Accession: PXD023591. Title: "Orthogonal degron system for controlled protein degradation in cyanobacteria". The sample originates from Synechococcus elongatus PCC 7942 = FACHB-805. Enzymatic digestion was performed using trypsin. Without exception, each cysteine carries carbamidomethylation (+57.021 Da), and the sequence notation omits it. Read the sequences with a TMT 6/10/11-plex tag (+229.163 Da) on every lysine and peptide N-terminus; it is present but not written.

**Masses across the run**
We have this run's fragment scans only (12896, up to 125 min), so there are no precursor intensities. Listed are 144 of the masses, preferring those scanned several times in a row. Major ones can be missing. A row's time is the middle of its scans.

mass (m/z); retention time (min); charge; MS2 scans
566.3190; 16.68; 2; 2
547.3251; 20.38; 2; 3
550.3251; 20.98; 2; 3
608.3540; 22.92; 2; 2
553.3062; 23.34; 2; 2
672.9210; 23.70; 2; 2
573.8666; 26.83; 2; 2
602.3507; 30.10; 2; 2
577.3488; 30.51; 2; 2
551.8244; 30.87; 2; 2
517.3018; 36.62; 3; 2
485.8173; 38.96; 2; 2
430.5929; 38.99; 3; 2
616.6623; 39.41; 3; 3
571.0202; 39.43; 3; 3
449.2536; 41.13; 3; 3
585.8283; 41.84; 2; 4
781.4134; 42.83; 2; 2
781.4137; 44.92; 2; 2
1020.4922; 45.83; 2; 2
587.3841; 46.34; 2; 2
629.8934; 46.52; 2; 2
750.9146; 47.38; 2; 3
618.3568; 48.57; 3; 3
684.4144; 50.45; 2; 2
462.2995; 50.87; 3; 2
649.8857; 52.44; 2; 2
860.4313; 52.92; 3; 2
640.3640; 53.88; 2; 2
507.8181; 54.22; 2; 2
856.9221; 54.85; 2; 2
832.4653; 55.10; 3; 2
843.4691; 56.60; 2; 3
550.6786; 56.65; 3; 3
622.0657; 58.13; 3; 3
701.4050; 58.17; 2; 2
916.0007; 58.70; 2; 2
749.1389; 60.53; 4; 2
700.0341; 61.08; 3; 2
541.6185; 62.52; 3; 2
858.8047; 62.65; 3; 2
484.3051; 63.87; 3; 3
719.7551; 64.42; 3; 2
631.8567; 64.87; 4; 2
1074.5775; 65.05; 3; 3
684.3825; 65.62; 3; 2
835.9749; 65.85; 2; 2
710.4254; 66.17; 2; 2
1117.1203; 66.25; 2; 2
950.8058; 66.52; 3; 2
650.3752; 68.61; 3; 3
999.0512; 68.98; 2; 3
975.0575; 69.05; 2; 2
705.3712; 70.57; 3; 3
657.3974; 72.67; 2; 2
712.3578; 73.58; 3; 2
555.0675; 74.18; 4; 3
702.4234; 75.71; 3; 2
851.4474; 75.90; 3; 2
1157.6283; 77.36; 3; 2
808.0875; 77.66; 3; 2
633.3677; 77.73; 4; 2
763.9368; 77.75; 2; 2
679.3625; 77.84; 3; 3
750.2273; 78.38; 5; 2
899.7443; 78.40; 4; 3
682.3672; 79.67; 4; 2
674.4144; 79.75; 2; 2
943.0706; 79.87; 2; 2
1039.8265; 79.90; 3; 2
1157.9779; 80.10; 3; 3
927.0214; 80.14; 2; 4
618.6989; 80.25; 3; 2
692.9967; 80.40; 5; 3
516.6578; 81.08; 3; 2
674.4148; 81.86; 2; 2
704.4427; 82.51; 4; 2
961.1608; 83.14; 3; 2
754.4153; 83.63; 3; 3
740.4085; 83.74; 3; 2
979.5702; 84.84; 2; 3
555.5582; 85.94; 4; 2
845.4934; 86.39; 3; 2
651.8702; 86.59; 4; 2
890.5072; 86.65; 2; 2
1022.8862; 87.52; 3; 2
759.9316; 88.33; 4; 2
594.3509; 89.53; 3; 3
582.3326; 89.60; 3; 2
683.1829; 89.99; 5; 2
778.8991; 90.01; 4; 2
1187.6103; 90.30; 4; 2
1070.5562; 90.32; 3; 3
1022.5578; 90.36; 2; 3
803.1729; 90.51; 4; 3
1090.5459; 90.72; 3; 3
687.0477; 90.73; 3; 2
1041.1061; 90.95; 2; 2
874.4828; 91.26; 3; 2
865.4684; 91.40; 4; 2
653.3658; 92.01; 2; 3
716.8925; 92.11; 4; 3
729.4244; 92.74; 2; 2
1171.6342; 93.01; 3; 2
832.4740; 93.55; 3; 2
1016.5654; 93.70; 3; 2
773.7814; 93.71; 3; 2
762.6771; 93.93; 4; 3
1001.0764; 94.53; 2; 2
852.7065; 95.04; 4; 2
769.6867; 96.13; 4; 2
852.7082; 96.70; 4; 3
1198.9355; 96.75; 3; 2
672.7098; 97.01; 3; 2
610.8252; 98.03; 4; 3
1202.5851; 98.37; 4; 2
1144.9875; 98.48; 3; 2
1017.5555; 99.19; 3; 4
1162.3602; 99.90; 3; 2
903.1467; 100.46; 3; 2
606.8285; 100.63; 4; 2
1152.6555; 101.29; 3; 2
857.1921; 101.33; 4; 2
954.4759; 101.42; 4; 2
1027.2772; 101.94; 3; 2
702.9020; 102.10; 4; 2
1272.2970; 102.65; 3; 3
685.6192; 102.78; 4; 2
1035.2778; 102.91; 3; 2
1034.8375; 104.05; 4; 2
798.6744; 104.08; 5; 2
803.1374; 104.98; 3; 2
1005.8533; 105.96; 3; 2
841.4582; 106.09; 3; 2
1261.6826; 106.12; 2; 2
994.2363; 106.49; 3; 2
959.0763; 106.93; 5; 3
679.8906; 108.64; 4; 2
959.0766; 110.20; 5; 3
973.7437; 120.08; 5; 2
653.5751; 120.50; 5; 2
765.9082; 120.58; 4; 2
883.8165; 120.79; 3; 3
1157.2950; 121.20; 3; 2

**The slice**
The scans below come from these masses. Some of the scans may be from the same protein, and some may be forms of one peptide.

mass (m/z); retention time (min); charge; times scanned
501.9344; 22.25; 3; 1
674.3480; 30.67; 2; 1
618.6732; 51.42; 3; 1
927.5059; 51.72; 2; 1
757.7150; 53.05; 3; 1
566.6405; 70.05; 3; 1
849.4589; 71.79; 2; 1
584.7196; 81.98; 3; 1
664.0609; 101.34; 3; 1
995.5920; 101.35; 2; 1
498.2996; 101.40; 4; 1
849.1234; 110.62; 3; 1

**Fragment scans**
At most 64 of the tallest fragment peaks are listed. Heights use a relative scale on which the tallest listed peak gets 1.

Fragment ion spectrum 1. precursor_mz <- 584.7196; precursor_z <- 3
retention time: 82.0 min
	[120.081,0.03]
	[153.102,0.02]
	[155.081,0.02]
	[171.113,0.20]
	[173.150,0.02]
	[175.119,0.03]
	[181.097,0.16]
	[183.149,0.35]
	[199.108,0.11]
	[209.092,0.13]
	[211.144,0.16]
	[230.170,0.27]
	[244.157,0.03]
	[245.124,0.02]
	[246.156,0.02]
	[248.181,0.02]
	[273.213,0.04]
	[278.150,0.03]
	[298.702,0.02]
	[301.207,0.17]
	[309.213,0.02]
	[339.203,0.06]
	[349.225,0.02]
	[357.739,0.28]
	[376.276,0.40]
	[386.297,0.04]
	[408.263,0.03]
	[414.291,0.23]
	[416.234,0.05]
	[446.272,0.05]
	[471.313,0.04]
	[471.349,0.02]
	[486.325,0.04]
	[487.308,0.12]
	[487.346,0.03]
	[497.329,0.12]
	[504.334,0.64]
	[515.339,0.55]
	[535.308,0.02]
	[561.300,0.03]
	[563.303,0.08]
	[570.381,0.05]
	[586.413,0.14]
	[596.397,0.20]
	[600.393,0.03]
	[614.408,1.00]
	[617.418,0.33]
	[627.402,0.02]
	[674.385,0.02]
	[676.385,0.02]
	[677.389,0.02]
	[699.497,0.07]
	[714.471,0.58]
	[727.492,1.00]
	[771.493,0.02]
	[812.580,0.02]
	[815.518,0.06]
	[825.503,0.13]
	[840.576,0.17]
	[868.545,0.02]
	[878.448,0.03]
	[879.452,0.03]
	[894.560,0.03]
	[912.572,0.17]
Annotated peaks: internal-PT-CO at 171.11 | internal-PT-H2O at 181.10 | internal-IP-CO at 183.15 | internal-PT at 199.11 | internal-IP at 211.14 | cleaved tag at 230.17 | y(2)-NH3++ at 244.16 | a(1) at 273.21 | b(1) at 301.21 | y(3)++ at 309.21 | internal-PLQ at 339.20 | y(4)-NH3++ at 349.23 | y(4)++ at 357.74 | y(1) at 376.28 | a(2) at 386.30 | y(5)++ at 408.26 | b(2) at 414.29 | y(2)-H2O at 486.33 | y(2)-NH3 at 487.31 | a(3) at 487.35 | b(3)-H2O at 497.33 | y(2) at 504.33 | b(3) at 515.34 | a(4) at 586.41 | b(4)-H2O at 596.40 | y(3)-NH3 at 600.39 | b(4) at 614.41 | y(3) at 617.42 | a(5) at 699.50 | y(4) at 714.47 | b(5) at 727.49 | a(6) at 812.58 | y(5) at 815.52 | b(6) at 840.58 | y(6)-H2O at 894.56 | y(6) at 912.57
Sequence: AITVLIPTPLQK
Confidence: near certain, 99%
Alternative assignments: none found
From: Uncharacterized protein (Synpcc7942_1781, Q31MA8)
Likely interfering peptide: GEFLSDAQLDALSR, charge 3, m/z 584.31; its peaks: y(1) at 175.12 | b(2) at 416.23 | y(4) at 446.27 | y(5) at 561.30 | b(3) at 563.30 | y(6) at 674.39 | b(4) at 676.39 | b(6) at 878.45

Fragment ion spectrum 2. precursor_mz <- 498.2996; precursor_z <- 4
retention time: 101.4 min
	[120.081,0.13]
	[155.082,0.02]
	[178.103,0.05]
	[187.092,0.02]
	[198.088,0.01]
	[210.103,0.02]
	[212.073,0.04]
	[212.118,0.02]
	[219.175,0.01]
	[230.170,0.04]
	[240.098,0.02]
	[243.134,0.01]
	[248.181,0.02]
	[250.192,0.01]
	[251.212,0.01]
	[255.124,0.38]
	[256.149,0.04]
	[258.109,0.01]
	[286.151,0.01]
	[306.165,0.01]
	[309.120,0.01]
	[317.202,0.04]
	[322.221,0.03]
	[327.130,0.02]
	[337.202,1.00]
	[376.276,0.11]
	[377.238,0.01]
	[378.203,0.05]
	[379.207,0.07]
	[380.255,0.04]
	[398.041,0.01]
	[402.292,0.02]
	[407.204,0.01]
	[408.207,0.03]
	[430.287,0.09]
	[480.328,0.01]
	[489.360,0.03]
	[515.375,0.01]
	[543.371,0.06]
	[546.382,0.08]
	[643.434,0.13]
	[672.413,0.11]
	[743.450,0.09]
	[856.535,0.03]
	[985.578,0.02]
Annotated peaks: F immonium at 120.08 | cleaved tag at 230.17 | b(1) at 317.20 | y(4)++ at 322.22 | y(1) at 376.28 | a(2) at 402.29 | b(2) at 430.29 | y(2) at 489.36 | a(3) at 515.38 | b(3) at 543.37 | y(3) at 546.38 | y(4) at 643.43 | b(4) at 672.41 | b(5) at 743.45 | b(6) at 856.54 | b(7) at 985.58
Sequence: SLLEALEQSFPGIK
Confidence: near certain, 99%
Alternative assignments: none found
From: Uncharacterized protein (Synpcc7942_1781, Q31MA8)

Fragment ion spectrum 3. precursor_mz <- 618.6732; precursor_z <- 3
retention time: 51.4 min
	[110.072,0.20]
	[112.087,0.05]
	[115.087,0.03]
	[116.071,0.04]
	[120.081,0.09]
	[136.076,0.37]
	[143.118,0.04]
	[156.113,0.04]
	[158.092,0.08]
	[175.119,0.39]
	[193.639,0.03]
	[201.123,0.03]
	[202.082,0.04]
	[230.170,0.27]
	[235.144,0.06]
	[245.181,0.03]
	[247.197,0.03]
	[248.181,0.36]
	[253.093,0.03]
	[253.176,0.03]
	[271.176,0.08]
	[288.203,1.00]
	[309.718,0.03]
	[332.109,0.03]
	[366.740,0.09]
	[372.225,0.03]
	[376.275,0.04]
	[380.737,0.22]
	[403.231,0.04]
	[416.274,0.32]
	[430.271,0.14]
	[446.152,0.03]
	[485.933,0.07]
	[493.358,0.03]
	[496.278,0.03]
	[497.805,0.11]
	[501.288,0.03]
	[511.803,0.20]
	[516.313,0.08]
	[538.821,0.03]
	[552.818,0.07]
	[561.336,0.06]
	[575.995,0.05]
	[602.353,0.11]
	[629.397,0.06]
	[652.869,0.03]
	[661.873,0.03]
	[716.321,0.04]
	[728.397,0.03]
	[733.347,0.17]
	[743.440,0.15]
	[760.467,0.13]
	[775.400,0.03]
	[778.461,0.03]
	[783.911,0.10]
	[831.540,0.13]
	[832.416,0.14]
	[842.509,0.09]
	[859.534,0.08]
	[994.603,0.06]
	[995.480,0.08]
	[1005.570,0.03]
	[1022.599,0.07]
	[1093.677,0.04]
Annotated peaks: R-NH3 immonium at 112.09 | F immonium at 120.08 | Y immonium at 136.08 | y(1)-NH3 at 158.09 | y(1) at 175.12 | b(1)++ at 193.64 | internal-NS at 202.08 | cleaved tag at 230.17 | y(2)-NH3 at 271.18 | y(2) at 288.20 | internal-SED at 332.11 | b(4)-NH3++ at 372.23 | b(4)++ at 380.74 | y(3) at 403.23 | b(5)++ at 430.27 | internal-NSED at 446.15 | b(6)++ at 511.80 | b(2)-NH3 at 516.31 | b(7)++ at 561.34 | b(3)-NH3 at 629.40 | b(9)-H2O++ at 652.87 | b(9)++ at 661.87 | y(6)-NH3 at 716.32 | y(6) at 733.35 | b(4)-NH3 at 743.44 | b(4) at 760.47 | b(11)-NH3++ at 775.40 | b(11)++ at 783.91 | a(5) at 831.54 | y(7) at 832.42 | b(5)-NH3 at 842.51 | b(5) at 859.53 | a(6) at 994.60 | y(8) at 995.48 | b(6)-NH3 at 1005.57 | b(6) at 1022.60
Sequence: RFLNVYVNSEDIR
Confidence: near certain, 99%
Alternative assignments: none found
From: Uncharacterized protein (Synpcc7942_1781, Q31MA8)

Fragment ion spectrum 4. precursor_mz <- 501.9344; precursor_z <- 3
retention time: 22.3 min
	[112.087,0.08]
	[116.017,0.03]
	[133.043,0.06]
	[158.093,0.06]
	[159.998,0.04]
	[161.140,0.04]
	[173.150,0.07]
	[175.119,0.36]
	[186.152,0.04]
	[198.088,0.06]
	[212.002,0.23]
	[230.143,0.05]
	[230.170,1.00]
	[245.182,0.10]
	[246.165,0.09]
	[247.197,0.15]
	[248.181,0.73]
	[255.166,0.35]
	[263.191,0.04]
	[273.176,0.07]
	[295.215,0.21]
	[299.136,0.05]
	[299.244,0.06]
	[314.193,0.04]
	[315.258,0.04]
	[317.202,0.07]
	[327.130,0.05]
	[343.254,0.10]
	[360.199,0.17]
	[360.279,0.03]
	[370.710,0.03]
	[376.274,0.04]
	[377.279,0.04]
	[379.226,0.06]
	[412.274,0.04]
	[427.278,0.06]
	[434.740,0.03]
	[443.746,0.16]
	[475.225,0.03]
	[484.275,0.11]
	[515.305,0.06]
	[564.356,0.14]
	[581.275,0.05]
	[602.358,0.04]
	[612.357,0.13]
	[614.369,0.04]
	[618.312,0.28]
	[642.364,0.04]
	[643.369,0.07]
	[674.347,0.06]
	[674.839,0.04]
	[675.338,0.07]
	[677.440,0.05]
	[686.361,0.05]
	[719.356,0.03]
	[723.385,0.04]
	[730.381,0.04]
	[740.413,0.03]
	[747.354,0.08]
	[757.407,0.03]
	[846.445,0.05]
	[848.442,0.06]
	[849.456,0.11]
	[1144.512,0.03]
Annotated peaks: R-NH3 immonium at 112.09 | C(cam) immonium at 133.04 | y(1)-NH3 at 158.09 | y(1) at 175.12 | cleaved tag at 230.17 | y(2)-NH3 at 314.19 | a(1) at 315.26 | b(1) at 343.25 | y(6)-NH3++ at 370.71 | y(6)++ at 379.23 | y(3)-NH3 at 427.28 | y(7)-H2O++ at 434.74 | y(7)++ at 443.75 | y(9)++ at 581.28 | y(5)-NH3 at 612.36 | b(3) at 618.31 | a(4) at 719.36 | y(6)-NH3 at 740.41 | b(4) at 747.35 | y(9)-NH3 at 1144.51
Sequence: LCDEQGQLRR
Confidence: very likely, 90%
Alternative assignments: none found
From: Uncharacterized protein (Synpcc7942_1781, Q31MA8)

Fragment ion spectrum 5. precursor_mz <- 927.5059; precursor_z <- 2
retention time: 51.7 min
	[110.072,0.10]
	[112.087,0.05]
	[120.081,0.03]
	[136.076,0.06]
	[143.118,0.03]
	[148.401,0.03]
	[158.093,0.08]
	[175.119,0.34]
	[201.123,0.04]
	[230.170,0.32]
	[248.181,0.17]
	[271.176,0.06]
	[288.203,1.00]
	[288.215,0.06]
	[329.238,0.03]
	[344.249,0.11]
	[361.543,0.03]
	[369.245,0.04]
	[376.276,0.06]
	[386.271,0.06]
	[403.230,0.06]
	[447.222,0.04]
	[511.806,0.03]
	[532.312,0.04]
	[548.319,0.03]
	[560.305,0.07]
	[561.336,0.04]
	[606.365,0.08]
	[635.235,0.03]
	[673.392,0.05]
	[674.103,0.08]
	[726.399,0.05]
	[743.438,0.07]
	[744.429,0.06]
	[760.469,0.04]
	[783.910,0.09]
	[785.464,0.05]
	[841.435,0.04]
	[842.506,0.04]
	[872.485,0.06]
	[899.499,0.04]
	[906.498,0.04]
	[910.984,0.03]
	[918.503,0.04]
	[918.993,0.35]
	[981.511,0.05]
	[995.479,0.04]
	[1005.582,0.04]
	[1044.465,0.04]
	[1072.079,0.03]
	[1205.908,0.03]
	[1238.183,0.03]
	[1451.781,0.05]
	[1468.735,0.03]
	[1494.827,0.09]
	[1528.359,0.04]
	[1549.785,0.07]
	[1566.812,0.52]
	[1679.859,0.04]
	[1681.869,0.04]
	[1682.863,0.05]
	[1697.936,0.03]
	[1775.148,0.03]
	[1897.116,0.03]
The same neutral mass as scan 3, in a different charge state and at about the same time. Shared peaks include that scan's b(4), b(6)++, b(7)++, b(11)++, y(1), y(2), y(3) and y(8).
Annotated peaks: R-NH3 immonium at 112.09 | F immonium at 120.08 | Y immonium at 136.08 | y(1)-NH3 at 158.09 | y(1) at 175.12 | cleaved tag at 230.17 | y(2)-NH3 at 271.18 | y(2) at 288.20 | b(1) at 386.27 | y(3) at 403.23 | b(6)++ at 511.81 | b(7)++ at 561.34 | b(10)++ at 726.40 | b(4)-NH3 at 743.44 | b(4) at 760.47 | b(11)++ at 783.91 | b(5)-NH3 at 842.51 | precursor-H2O++ at 918.50 | precursor-NH3++ at 918.99 | y(8) at 995.48 | b(6)-NH3 at 1005.58 | b(10) at 1451.78 | y(12) at 1468.74 | b(11)-NH3 at 1549.79 | b(11) at 1566.81
Sequence: RFLNVYVNSEDIR
Confidence: near certain, 99%
Alternative assignments: none found
From: Uncharacterized protein (Synpcc7942_1781, Q31MA8)

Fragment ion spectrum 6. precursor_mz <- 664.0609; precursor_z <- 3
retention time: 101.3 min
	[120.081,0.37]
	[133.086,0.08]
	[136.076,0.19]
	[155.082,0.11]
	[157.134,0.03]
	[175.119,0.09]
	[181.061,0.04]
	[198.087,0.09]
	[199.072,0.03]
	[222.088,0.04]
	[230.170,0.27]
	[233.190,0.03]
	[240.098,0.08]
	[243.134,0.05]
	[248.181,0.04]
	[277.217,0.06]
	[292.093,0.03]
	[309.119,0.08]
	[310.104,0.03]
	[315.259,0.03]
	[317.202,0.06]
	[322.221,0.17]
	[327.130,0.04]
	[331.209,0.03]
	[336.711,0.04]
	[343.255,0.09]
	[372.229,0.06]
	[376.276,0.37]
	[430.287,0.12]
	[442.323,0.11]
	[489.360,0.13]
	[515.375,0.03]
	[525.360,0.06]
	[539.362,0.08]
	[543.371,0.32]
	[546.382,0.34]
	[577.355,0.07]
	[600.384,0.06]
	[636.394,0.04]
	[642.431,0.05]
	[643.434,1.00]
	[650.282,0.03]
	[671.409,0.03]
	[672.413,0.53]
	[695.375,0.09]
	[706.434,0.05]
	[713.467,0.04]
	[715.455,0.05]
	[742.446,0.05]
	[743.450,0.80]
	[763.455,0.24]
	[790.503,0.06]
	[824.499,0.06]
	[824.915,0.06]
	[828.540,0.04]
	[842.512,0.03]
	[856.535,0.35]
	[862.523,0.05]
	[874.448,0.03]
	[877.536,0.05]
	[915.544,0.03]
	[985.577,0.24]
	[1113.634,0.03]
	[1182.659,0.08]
Same neutral mass as scan 2, in a different charge state and at about the same time. Shared peaks include scan 2's b(5), b(6), b(7), y(1), y(2), y(3), y(4) and y(4)++.
Annotated peaks: F immonium at 120.08 | internal-PG at 155.08 | cleaved tag at 230.17 | internal-LE at 243.13 | b(1) at 317.20 | y(4)++ at 322.22 | y(1) at 376.28 | b(2) at 430.29 | y(2) at 489.36 | a(3) at 515.38 | b(3)-H2O at 525.36 | b(3) at 543.37 | y(3) at 546.38 | y(4) at 643.43 | b(4) at 672.41 | a(5) at 715.46 | b(5) at 743.45 | y(5) at 790.50 | a(6) at 828.54 | b(6) at 856.54 | y(6) at 877.54 | b(7) at 985.58 | b(8) at 1113.63 | b(9)-H2O at 1182.66
Sequence: SLLEALEQSFPGIK
Confidence: near certain, 99%
Alternative assignments: none found
From: Uncharacterized protein (Synpcc7942_1781, Q31MA8)

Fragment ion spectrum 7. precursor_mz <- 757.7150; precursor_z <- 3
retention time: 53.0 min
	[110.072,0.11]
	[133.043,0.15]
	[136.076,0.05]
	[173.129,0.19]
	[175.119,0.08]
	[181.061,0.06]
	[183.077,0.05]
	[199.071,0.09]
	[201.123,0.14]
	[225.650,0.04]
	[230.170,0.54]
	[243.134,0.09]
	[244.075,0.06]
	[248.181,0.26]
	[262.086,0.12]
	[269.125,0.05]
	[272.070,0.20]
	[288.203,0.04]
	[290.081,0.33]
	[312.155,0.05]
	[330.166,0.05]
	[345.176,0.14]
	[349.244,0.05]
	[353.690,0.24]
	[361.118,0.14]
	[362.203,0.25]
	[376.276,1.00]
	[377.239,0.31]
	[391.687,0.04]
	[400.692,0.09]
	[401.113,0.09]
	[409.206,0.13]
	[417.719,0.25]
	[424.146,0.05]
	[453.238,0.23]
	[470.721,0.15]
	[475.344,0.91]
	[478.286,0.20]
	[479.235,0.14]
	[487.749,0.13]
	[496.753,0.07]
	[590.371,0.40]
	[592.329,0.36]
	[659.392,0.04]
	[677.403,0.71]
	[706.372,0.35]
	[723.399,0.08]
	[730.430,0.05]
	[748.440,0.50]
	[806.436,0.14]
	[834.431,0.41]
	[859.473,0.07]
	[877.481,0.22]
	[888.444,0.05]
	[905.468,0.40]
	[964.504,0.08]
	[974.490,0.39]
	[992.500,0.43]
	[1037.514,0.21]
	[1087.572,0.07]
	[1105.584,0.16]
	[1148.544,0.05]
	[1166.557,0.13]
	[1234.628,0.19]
Annotated peaks: C(cam) immonium at 133.04 | internal-SL-CO at 173.13 | internal-SL at 201.12 | cleaved tag at 230.17 | internal-LE at 243.13 | internal-EC-CO at 262.09 | internal-EC-H2O at 272.07 | internal-EC at 290.08 | internal-SLE-H2O at 312.16 | internal-SLE at 330.17 | a(1) at 349.24 | internal-CEA at 361.12 | y(1) at 376.28 | b(1) at 377.24 | y(2) at 475.34 | b(2) at 478.29 | y(3) at 590.37 | b(3) at 592.33 | y(4)-H2O at 659.39 | y(4) at 677.40 | b(4) at 706.37 | y(5)-H2O at 730.43 | y(5) at 748.44 | a(5) at 806.44 | b(5) at 834.43 | y(6)-H2O at 859.47 | y(6) at 877.48 | b(6)-NH3 at 888.44 | b(6) at 905.47 | a(7) at 964.50 | b(7)-H2O at 974.49 | b(7) at 992.50 | y(7) at 1037.51 | b(8)-H2O at 1087.57 | b(8) at 1105.58 | y(8)-H2O at 1148.54 | y(8) at 1166.56 | b(9) at 1234.63
Sequence: FTNNQASLECEASDVK
Confidence: near certain, 99%
Alternative assignments: none found
From: Uncharacterized protein (Synpcc7942_1781, Q31MA8)

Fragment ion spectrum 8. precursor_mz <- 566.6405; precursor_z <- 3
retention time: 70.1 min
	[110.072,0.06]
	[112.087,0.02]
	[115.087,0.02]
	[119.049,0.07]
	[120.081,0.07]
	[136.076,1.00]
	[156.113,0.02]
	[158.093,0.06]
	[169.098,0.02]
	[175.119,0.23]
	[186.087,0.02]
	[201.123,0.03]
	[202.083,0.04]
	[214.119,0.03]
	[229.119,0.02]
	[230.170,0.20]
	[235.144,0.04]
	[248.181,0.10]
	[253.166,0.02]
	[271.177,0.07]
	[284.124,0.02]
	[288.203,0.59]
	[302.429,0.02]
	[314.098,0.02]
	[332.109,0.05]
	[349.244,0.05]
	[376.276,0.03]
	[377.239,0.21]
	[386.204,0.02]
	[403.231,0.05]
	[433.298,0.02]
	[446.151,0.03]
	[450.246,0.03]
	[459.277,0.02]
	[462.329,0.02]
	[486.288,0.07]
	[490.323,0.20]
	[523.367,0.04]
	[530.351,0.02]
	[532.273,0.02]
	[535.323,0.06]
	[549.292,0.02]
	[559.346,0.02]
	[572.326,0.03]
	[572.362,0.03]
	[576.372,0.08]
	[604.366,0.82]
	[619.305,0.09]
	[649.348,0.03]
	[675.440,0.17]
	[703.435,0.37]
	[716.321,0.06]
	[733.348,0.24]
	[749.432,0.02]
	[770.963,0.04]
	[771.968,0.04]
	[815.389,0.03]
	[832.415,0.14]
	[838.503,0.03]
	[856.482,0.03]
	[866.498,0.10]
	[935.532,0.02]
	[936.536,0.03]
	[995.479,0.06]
Compared with scan 5, this peptide measures about 156.10 Da lighter. Shared peaks include that scan's y(1), y(2), y(3) and y(8). Shifted by that mass: that scan's b(4) to 604.37 (b(3) here).
Annotated peaks: R-NH3 immonium at 112.09 | F immonium at 120.08 | Y immonium at 136.08 | y(1)-NH3 at 158.09 | y(1) at 175.12 | internal-DI-CO at 201.12 | internal-NS at 202.08 | internal-NV at 214.12 | internal-DI at 229.12 | cleaved tag at 230.17 | y(2)-NH3 at 271.18 | y(2) at 288.20 | internal-SED-H2O at 314.10 | internal-SED at 332.11 | a(1) at 349.24 | b(1) at 377.24 | y(3)-NH3 at 386.20 | y(3) at 403.23 | internal-NSED at 446.15 | a(2) at 462.33 | b(2) at 490.32 | y(4) at 532.27 | a(3) at 576.37 | b(3) at 604.37 | y(5) at 619.31 | a(4) at 675.44 | b(4) at 703.44 | y(6)-NH3 at 716.32 | y(6) at 733.35 | y(7)-NH3 at 815.39 | y(7) at 832.42 | a(5) at 838.50 | b(5) at 866.50 | y(8) at 995.48
Sequence: FLNVYVNSEDIR
Confidence: near certain, 99%
Alternative assignments: none found
From: Uncharacterized protein (Synpcc7942_1781, Q31MA8)

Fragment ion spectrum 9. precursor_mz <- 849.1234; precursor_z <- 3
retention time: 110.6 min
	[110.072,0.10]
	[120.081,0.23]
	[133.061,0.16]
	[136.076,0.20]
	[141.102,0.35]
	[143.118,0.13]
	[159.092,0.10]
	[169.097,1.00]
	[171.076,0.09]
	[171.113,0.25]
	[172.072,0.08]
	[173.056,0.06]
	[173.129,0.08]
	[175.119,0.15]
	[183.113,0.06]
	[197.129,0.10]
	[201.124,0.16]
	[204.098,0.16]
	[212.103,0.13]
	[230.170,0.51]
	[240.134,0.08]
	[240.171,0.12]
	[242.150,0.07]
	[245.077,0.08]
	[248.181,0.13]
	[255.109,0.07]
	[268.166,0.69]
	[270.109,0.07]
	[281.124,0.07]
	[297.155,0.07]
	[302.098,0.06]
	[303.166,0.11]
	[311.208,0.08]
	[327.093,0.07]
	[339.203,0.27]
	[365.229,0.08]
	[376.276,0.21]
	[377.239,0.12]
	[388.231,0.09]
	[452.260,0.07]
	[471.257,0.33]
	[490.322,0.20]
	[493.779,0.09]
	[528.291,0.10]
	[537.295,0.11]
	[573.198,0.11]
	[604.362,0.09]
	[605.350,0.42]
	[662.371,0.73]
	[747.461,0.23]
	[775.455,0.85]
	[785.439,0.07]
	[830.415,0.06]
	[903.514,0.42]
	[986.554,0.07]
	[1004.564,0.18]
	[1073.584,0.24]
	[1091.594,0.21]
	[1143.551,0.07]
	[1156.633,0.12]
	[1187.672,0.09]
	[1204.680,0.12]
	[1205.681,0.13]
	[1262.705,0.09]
Annotated peaks: F immonium at 120.08 | y(2) at 133.06 | y(3) at 204.10 | cleaved tag at 230.17 | internal-AVA at 242.15 | internal-VPA at 268.17 | internal-GDE at 302.10 | y(4) at 303.17 | internal-PAVA at 339.20 | b(1) at 377.24 | y(6) at 471.26 | b(2) at 490.32 | b(3) at 605.35 | b(4) at 662.37 | a(5) at 747.46 | b(5) at 775.46 | b(6) at 903.51 | b(7)-H2O at 986.55 | b(7) at 1004.56 | b(8)-H2O at 1073.58 | b(8) at 1091.59 | b(9) at 1204.68 | b(9) isotope at 1205.68
Sequence: FLDGIQTSLGNGDEVSIVPAVAGG
Confidence: near certain, 99%
Alternative assignments: none found
From: Uncharacterized protein (Synpcc7942_1781, Q31MA8)

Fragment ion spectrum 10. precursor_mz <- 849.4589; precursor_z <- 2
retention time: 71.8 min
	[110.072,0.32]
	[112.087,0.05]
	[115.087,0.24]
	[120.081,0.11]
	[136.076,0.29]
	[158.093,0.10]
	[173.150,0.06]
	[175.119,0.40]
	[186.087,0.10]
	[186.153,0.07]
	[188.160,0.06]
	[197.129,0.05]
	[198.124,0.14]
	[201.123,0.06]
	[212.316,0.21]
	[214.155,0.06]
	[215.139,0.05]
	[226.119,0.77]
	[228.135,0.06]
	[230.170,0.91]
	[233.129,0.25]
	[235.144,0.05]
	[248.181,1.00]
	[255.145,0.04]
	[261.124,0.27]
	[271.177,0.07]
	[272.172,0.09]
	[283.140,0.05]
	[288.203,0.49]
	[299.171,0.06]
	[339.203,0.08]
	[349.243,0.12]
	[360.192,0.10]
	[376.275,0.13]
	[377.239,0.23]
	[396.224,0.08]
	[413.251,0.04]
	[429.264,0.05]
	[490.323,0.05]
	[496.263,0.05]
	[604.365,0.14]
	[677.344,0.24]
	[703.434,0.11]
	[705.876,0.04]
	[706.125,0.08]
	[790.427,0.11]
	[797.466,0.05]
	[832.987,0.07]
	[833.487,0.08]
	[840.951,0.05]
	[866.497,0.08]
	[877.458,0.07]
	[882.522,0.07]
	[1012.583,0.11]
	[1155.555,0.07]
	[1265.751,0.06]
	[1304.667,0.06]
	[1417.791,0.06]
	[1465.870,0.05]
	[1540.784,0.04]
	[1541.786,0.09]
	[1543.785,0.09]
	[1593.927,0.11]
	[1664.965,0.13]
Same neutral mass as scan 8, in a different charge state, but 2 min later. The peaks in common include that scan's b(1), b(2), b(3), b(4), b(5), y(1) and y(2).
Annotated peaks: R-NH3 immonium at 112.09 | F immonium at 120.08 | Y immonium at 136.08 | y(1)-NH3 at 158.09 | y(1) at 175.12 | cleaved tag at 230.17 | y(2)-NH3 at 271.18 | y(2) at 288.20 | a(1) at 349.24 | b(1) at 377.24 | b(2) at 490.32 | b(3) at 604.37 | b(4) at 703.43 | precursor-NH3++ at 840.95 | b(5) at 866.50
Sequence: FLNVYVNSEDIR
Confidence: near certain, 99%
Alternative assignments: none found
From: Uncharacterized protein (Synpcc7942_1781, Q31MA8)

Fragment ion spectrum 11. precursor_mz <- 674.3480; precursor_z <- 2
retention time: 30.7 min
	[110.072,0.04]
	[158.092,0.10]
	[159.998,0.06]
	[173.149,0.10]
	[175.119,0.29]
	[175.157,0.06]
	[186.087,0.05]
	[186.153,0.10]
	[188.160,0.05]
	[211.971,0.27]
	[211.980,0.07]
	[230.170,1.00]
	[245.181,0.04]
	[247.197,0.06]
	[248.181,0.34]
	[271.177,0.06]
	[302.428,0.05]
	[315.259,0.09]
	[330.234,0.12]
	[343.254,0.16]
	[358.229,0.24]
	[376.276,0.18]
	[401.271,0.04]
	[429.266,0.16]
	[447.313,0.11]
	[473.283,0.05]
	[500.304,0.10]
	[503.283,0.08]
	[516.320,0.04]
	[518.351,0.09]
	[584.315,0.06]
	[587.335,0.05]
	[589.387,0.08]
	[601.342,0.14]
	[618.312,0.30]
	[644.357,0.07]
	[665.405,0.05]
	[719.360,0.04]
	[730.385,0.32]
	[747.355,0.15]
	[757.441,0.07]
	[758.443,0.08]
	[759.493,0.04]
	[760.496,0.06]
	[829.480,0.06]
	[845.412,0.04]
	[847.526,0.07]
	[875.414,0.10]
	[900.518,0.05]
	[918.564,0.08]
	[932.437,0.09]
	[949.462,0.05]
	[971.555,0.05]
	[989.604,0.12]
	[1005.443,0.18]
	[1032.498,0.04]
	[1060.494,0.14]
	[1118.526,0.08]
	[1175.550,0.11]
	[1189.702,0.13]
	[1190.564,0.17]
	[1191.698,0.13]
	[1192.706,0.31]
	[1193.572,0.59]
Relative to scan 4, the neutral mass is about 156.10 Da lighter. Recurring here: that scan's b(1), b(3), b(4) and y(1).
Annotated peaks: y(1)-NH3 at 158.09 | y(1) at 175.12 | cleaved tag at 230.17 | y(2)-NH3 at 271.18 | a(1) at 315.26 | b(1) at 343.25 | y(4) at 473.28 | b(2) at 503.28 | y(5)-NH3 at 584.32 | y(5) at 601.34 | b(3) at 618.31 | a(4) at 719.36 | y(6) at 730.39 | b(4) at 747.36 | y(7) at 845.41 | b(5) at 875.41 | b(6) at 932.44 | y(8) at 1005.44 | a(7) at 1032.50 | b(7) at 1060.49
Sequence: LCDEQGQLR
Confidence: near certain, 99%
Alternative assignments: none found
From: Uncharacterized protein (Synpcc7942_1781, Q31MA8)
Likely interfering peptide: QAASGLAAAK, charge 2, m/z 673.41; its peaks: y(1) at 376.28 | b(2) at 429.27 | y(2) at 447.31 | b(3) at 500.30 | y(3) at 518.35 | b(4) at 587.34 | y(4) at 589.39 | b(5) at 644.36 | b(6) at 757.44 | y(6) at 759.49

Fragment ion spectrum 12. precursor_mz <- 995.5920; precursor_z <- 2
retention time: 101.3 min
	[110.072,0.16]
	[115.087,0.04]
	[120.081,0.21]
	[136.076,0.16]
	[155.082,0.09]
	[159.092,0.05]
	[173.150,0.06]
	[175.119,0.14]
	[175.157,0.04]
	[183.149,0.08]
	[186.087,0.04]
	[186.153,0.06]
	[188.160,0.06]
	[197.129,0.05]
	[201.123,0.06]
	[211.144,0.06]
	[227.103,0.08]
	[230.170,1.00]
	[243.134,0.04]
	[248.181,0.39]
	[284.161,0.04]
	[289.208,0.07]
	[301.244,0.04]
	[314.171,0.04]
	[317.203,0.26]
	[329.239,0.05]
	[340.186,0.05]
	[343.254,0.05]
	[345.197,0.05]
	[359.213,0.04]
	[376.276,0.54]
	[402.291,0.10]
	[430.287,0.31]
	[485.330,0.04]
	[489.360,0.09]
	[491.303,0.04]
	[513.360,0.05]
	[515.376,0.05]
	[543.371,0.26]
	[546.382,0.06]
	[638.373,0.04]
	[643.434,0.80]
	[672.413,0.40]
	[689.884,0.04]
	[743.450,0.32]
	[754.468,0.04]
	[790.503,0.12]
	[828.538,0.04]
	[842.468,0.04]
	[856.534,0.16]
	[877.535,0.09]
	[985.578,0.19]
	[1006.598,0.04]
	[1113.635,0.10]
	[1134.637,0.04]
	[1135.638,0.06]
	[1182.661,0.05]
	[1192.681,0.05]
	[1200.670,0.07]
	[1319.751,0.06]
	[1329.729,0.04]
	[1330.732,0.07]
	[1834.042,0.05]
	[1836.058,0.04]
The same neutral mass as scan 2, at another charge and at about the same time. The peaks in common include scan 2's b(4), b(5), b(6), b(7), y(1), y(2), y(3) and y(4).
Annotated peaks: F immonium at 120.08 | internal-PG at 155.08 | cleaved tag at 230.17 | internal-LE at 243.13 | a(1) at 289.21 | internal-LEA at 314.17 | b(1) at 317.20 | y(1) at 376.28 | a(2) at 402.29 | b(2) at 430.29 | y(2) at 489.36 | a(3) at 515.38 | b(3) at 543.37 | y(3) at 546.38 | y(4) at 643.43 | b(4) at 672.41 | b(5) at 743.45 | y(5) at 790.50 | a(6) at 828.54 | b(6) at 856.53 | y(6) at 877.54 | b(7) at 985.58 | b(8) at 1113.64 | y(8) at 1134.64 | y(8) isotope at 1135.64 | b(9)-H2O at 1182.66 | b(9) at 1200.67 | b(10)-H2O at 1329.73
Sequence: SLLEALEQSFPGIK
Confidence: near certain, 99%
Alternative assignments: none found
From: Uncharacterized protein (Synpcc7942_1781, Q31MA8)

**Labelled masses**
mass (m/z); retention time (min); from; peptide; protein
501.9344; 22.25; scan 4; LCDEQGQLRR; Uncharacterized protein (Q31MA8)
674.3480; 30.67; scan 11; LCDEQGQLR; Uncharacterized protein (Q31MA8)
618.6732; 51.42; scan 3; RFLNVYVNSEDIR; Uncharacterized protein (Q31MA8)
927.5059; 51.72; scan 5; RFLNVYVNSEDIR; Uncharacterized protein (Q31MA8)
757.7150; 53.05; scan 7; FTNNQASLECEASDVK; Uncharacterized protein (Q31MA8)
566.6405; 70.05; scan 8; FLNVYVNSEDIR; Uncharacterized protein (Q31MA8)
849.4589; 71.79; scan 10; FLNVYVNSEDIR; Uncharacterized protein (Q31MA8)
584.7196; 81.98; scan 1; AITVLIPTPLQK; Uncharacterized protein (Q31MA8)
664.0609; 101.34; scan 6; SLLEALEQSFPGIK; Uncharacterized protein (Q31MA8)
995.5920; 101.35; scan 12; SLLEALEQSFPGIK; Uncharacterized protein (Q31MA8)
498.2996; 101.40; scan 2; SLLEALEQSFPGIK; Uncharacterized protein (Q31MA8)
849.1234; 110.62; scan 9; FLDGIQTSLGNGDEVSIVPAVAGG; Uncharacterized protein (Q31MA8)

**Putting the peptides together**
- Scans 1, 2, 3, 4, 5, 6, 7, 8, 9, 10, 11 and 12: 8 peptides of Uncharacterized protein (Synpcc7942_1781, Q31MA8). These scans cover residues 2-43 and 46-91 of its 91 residues.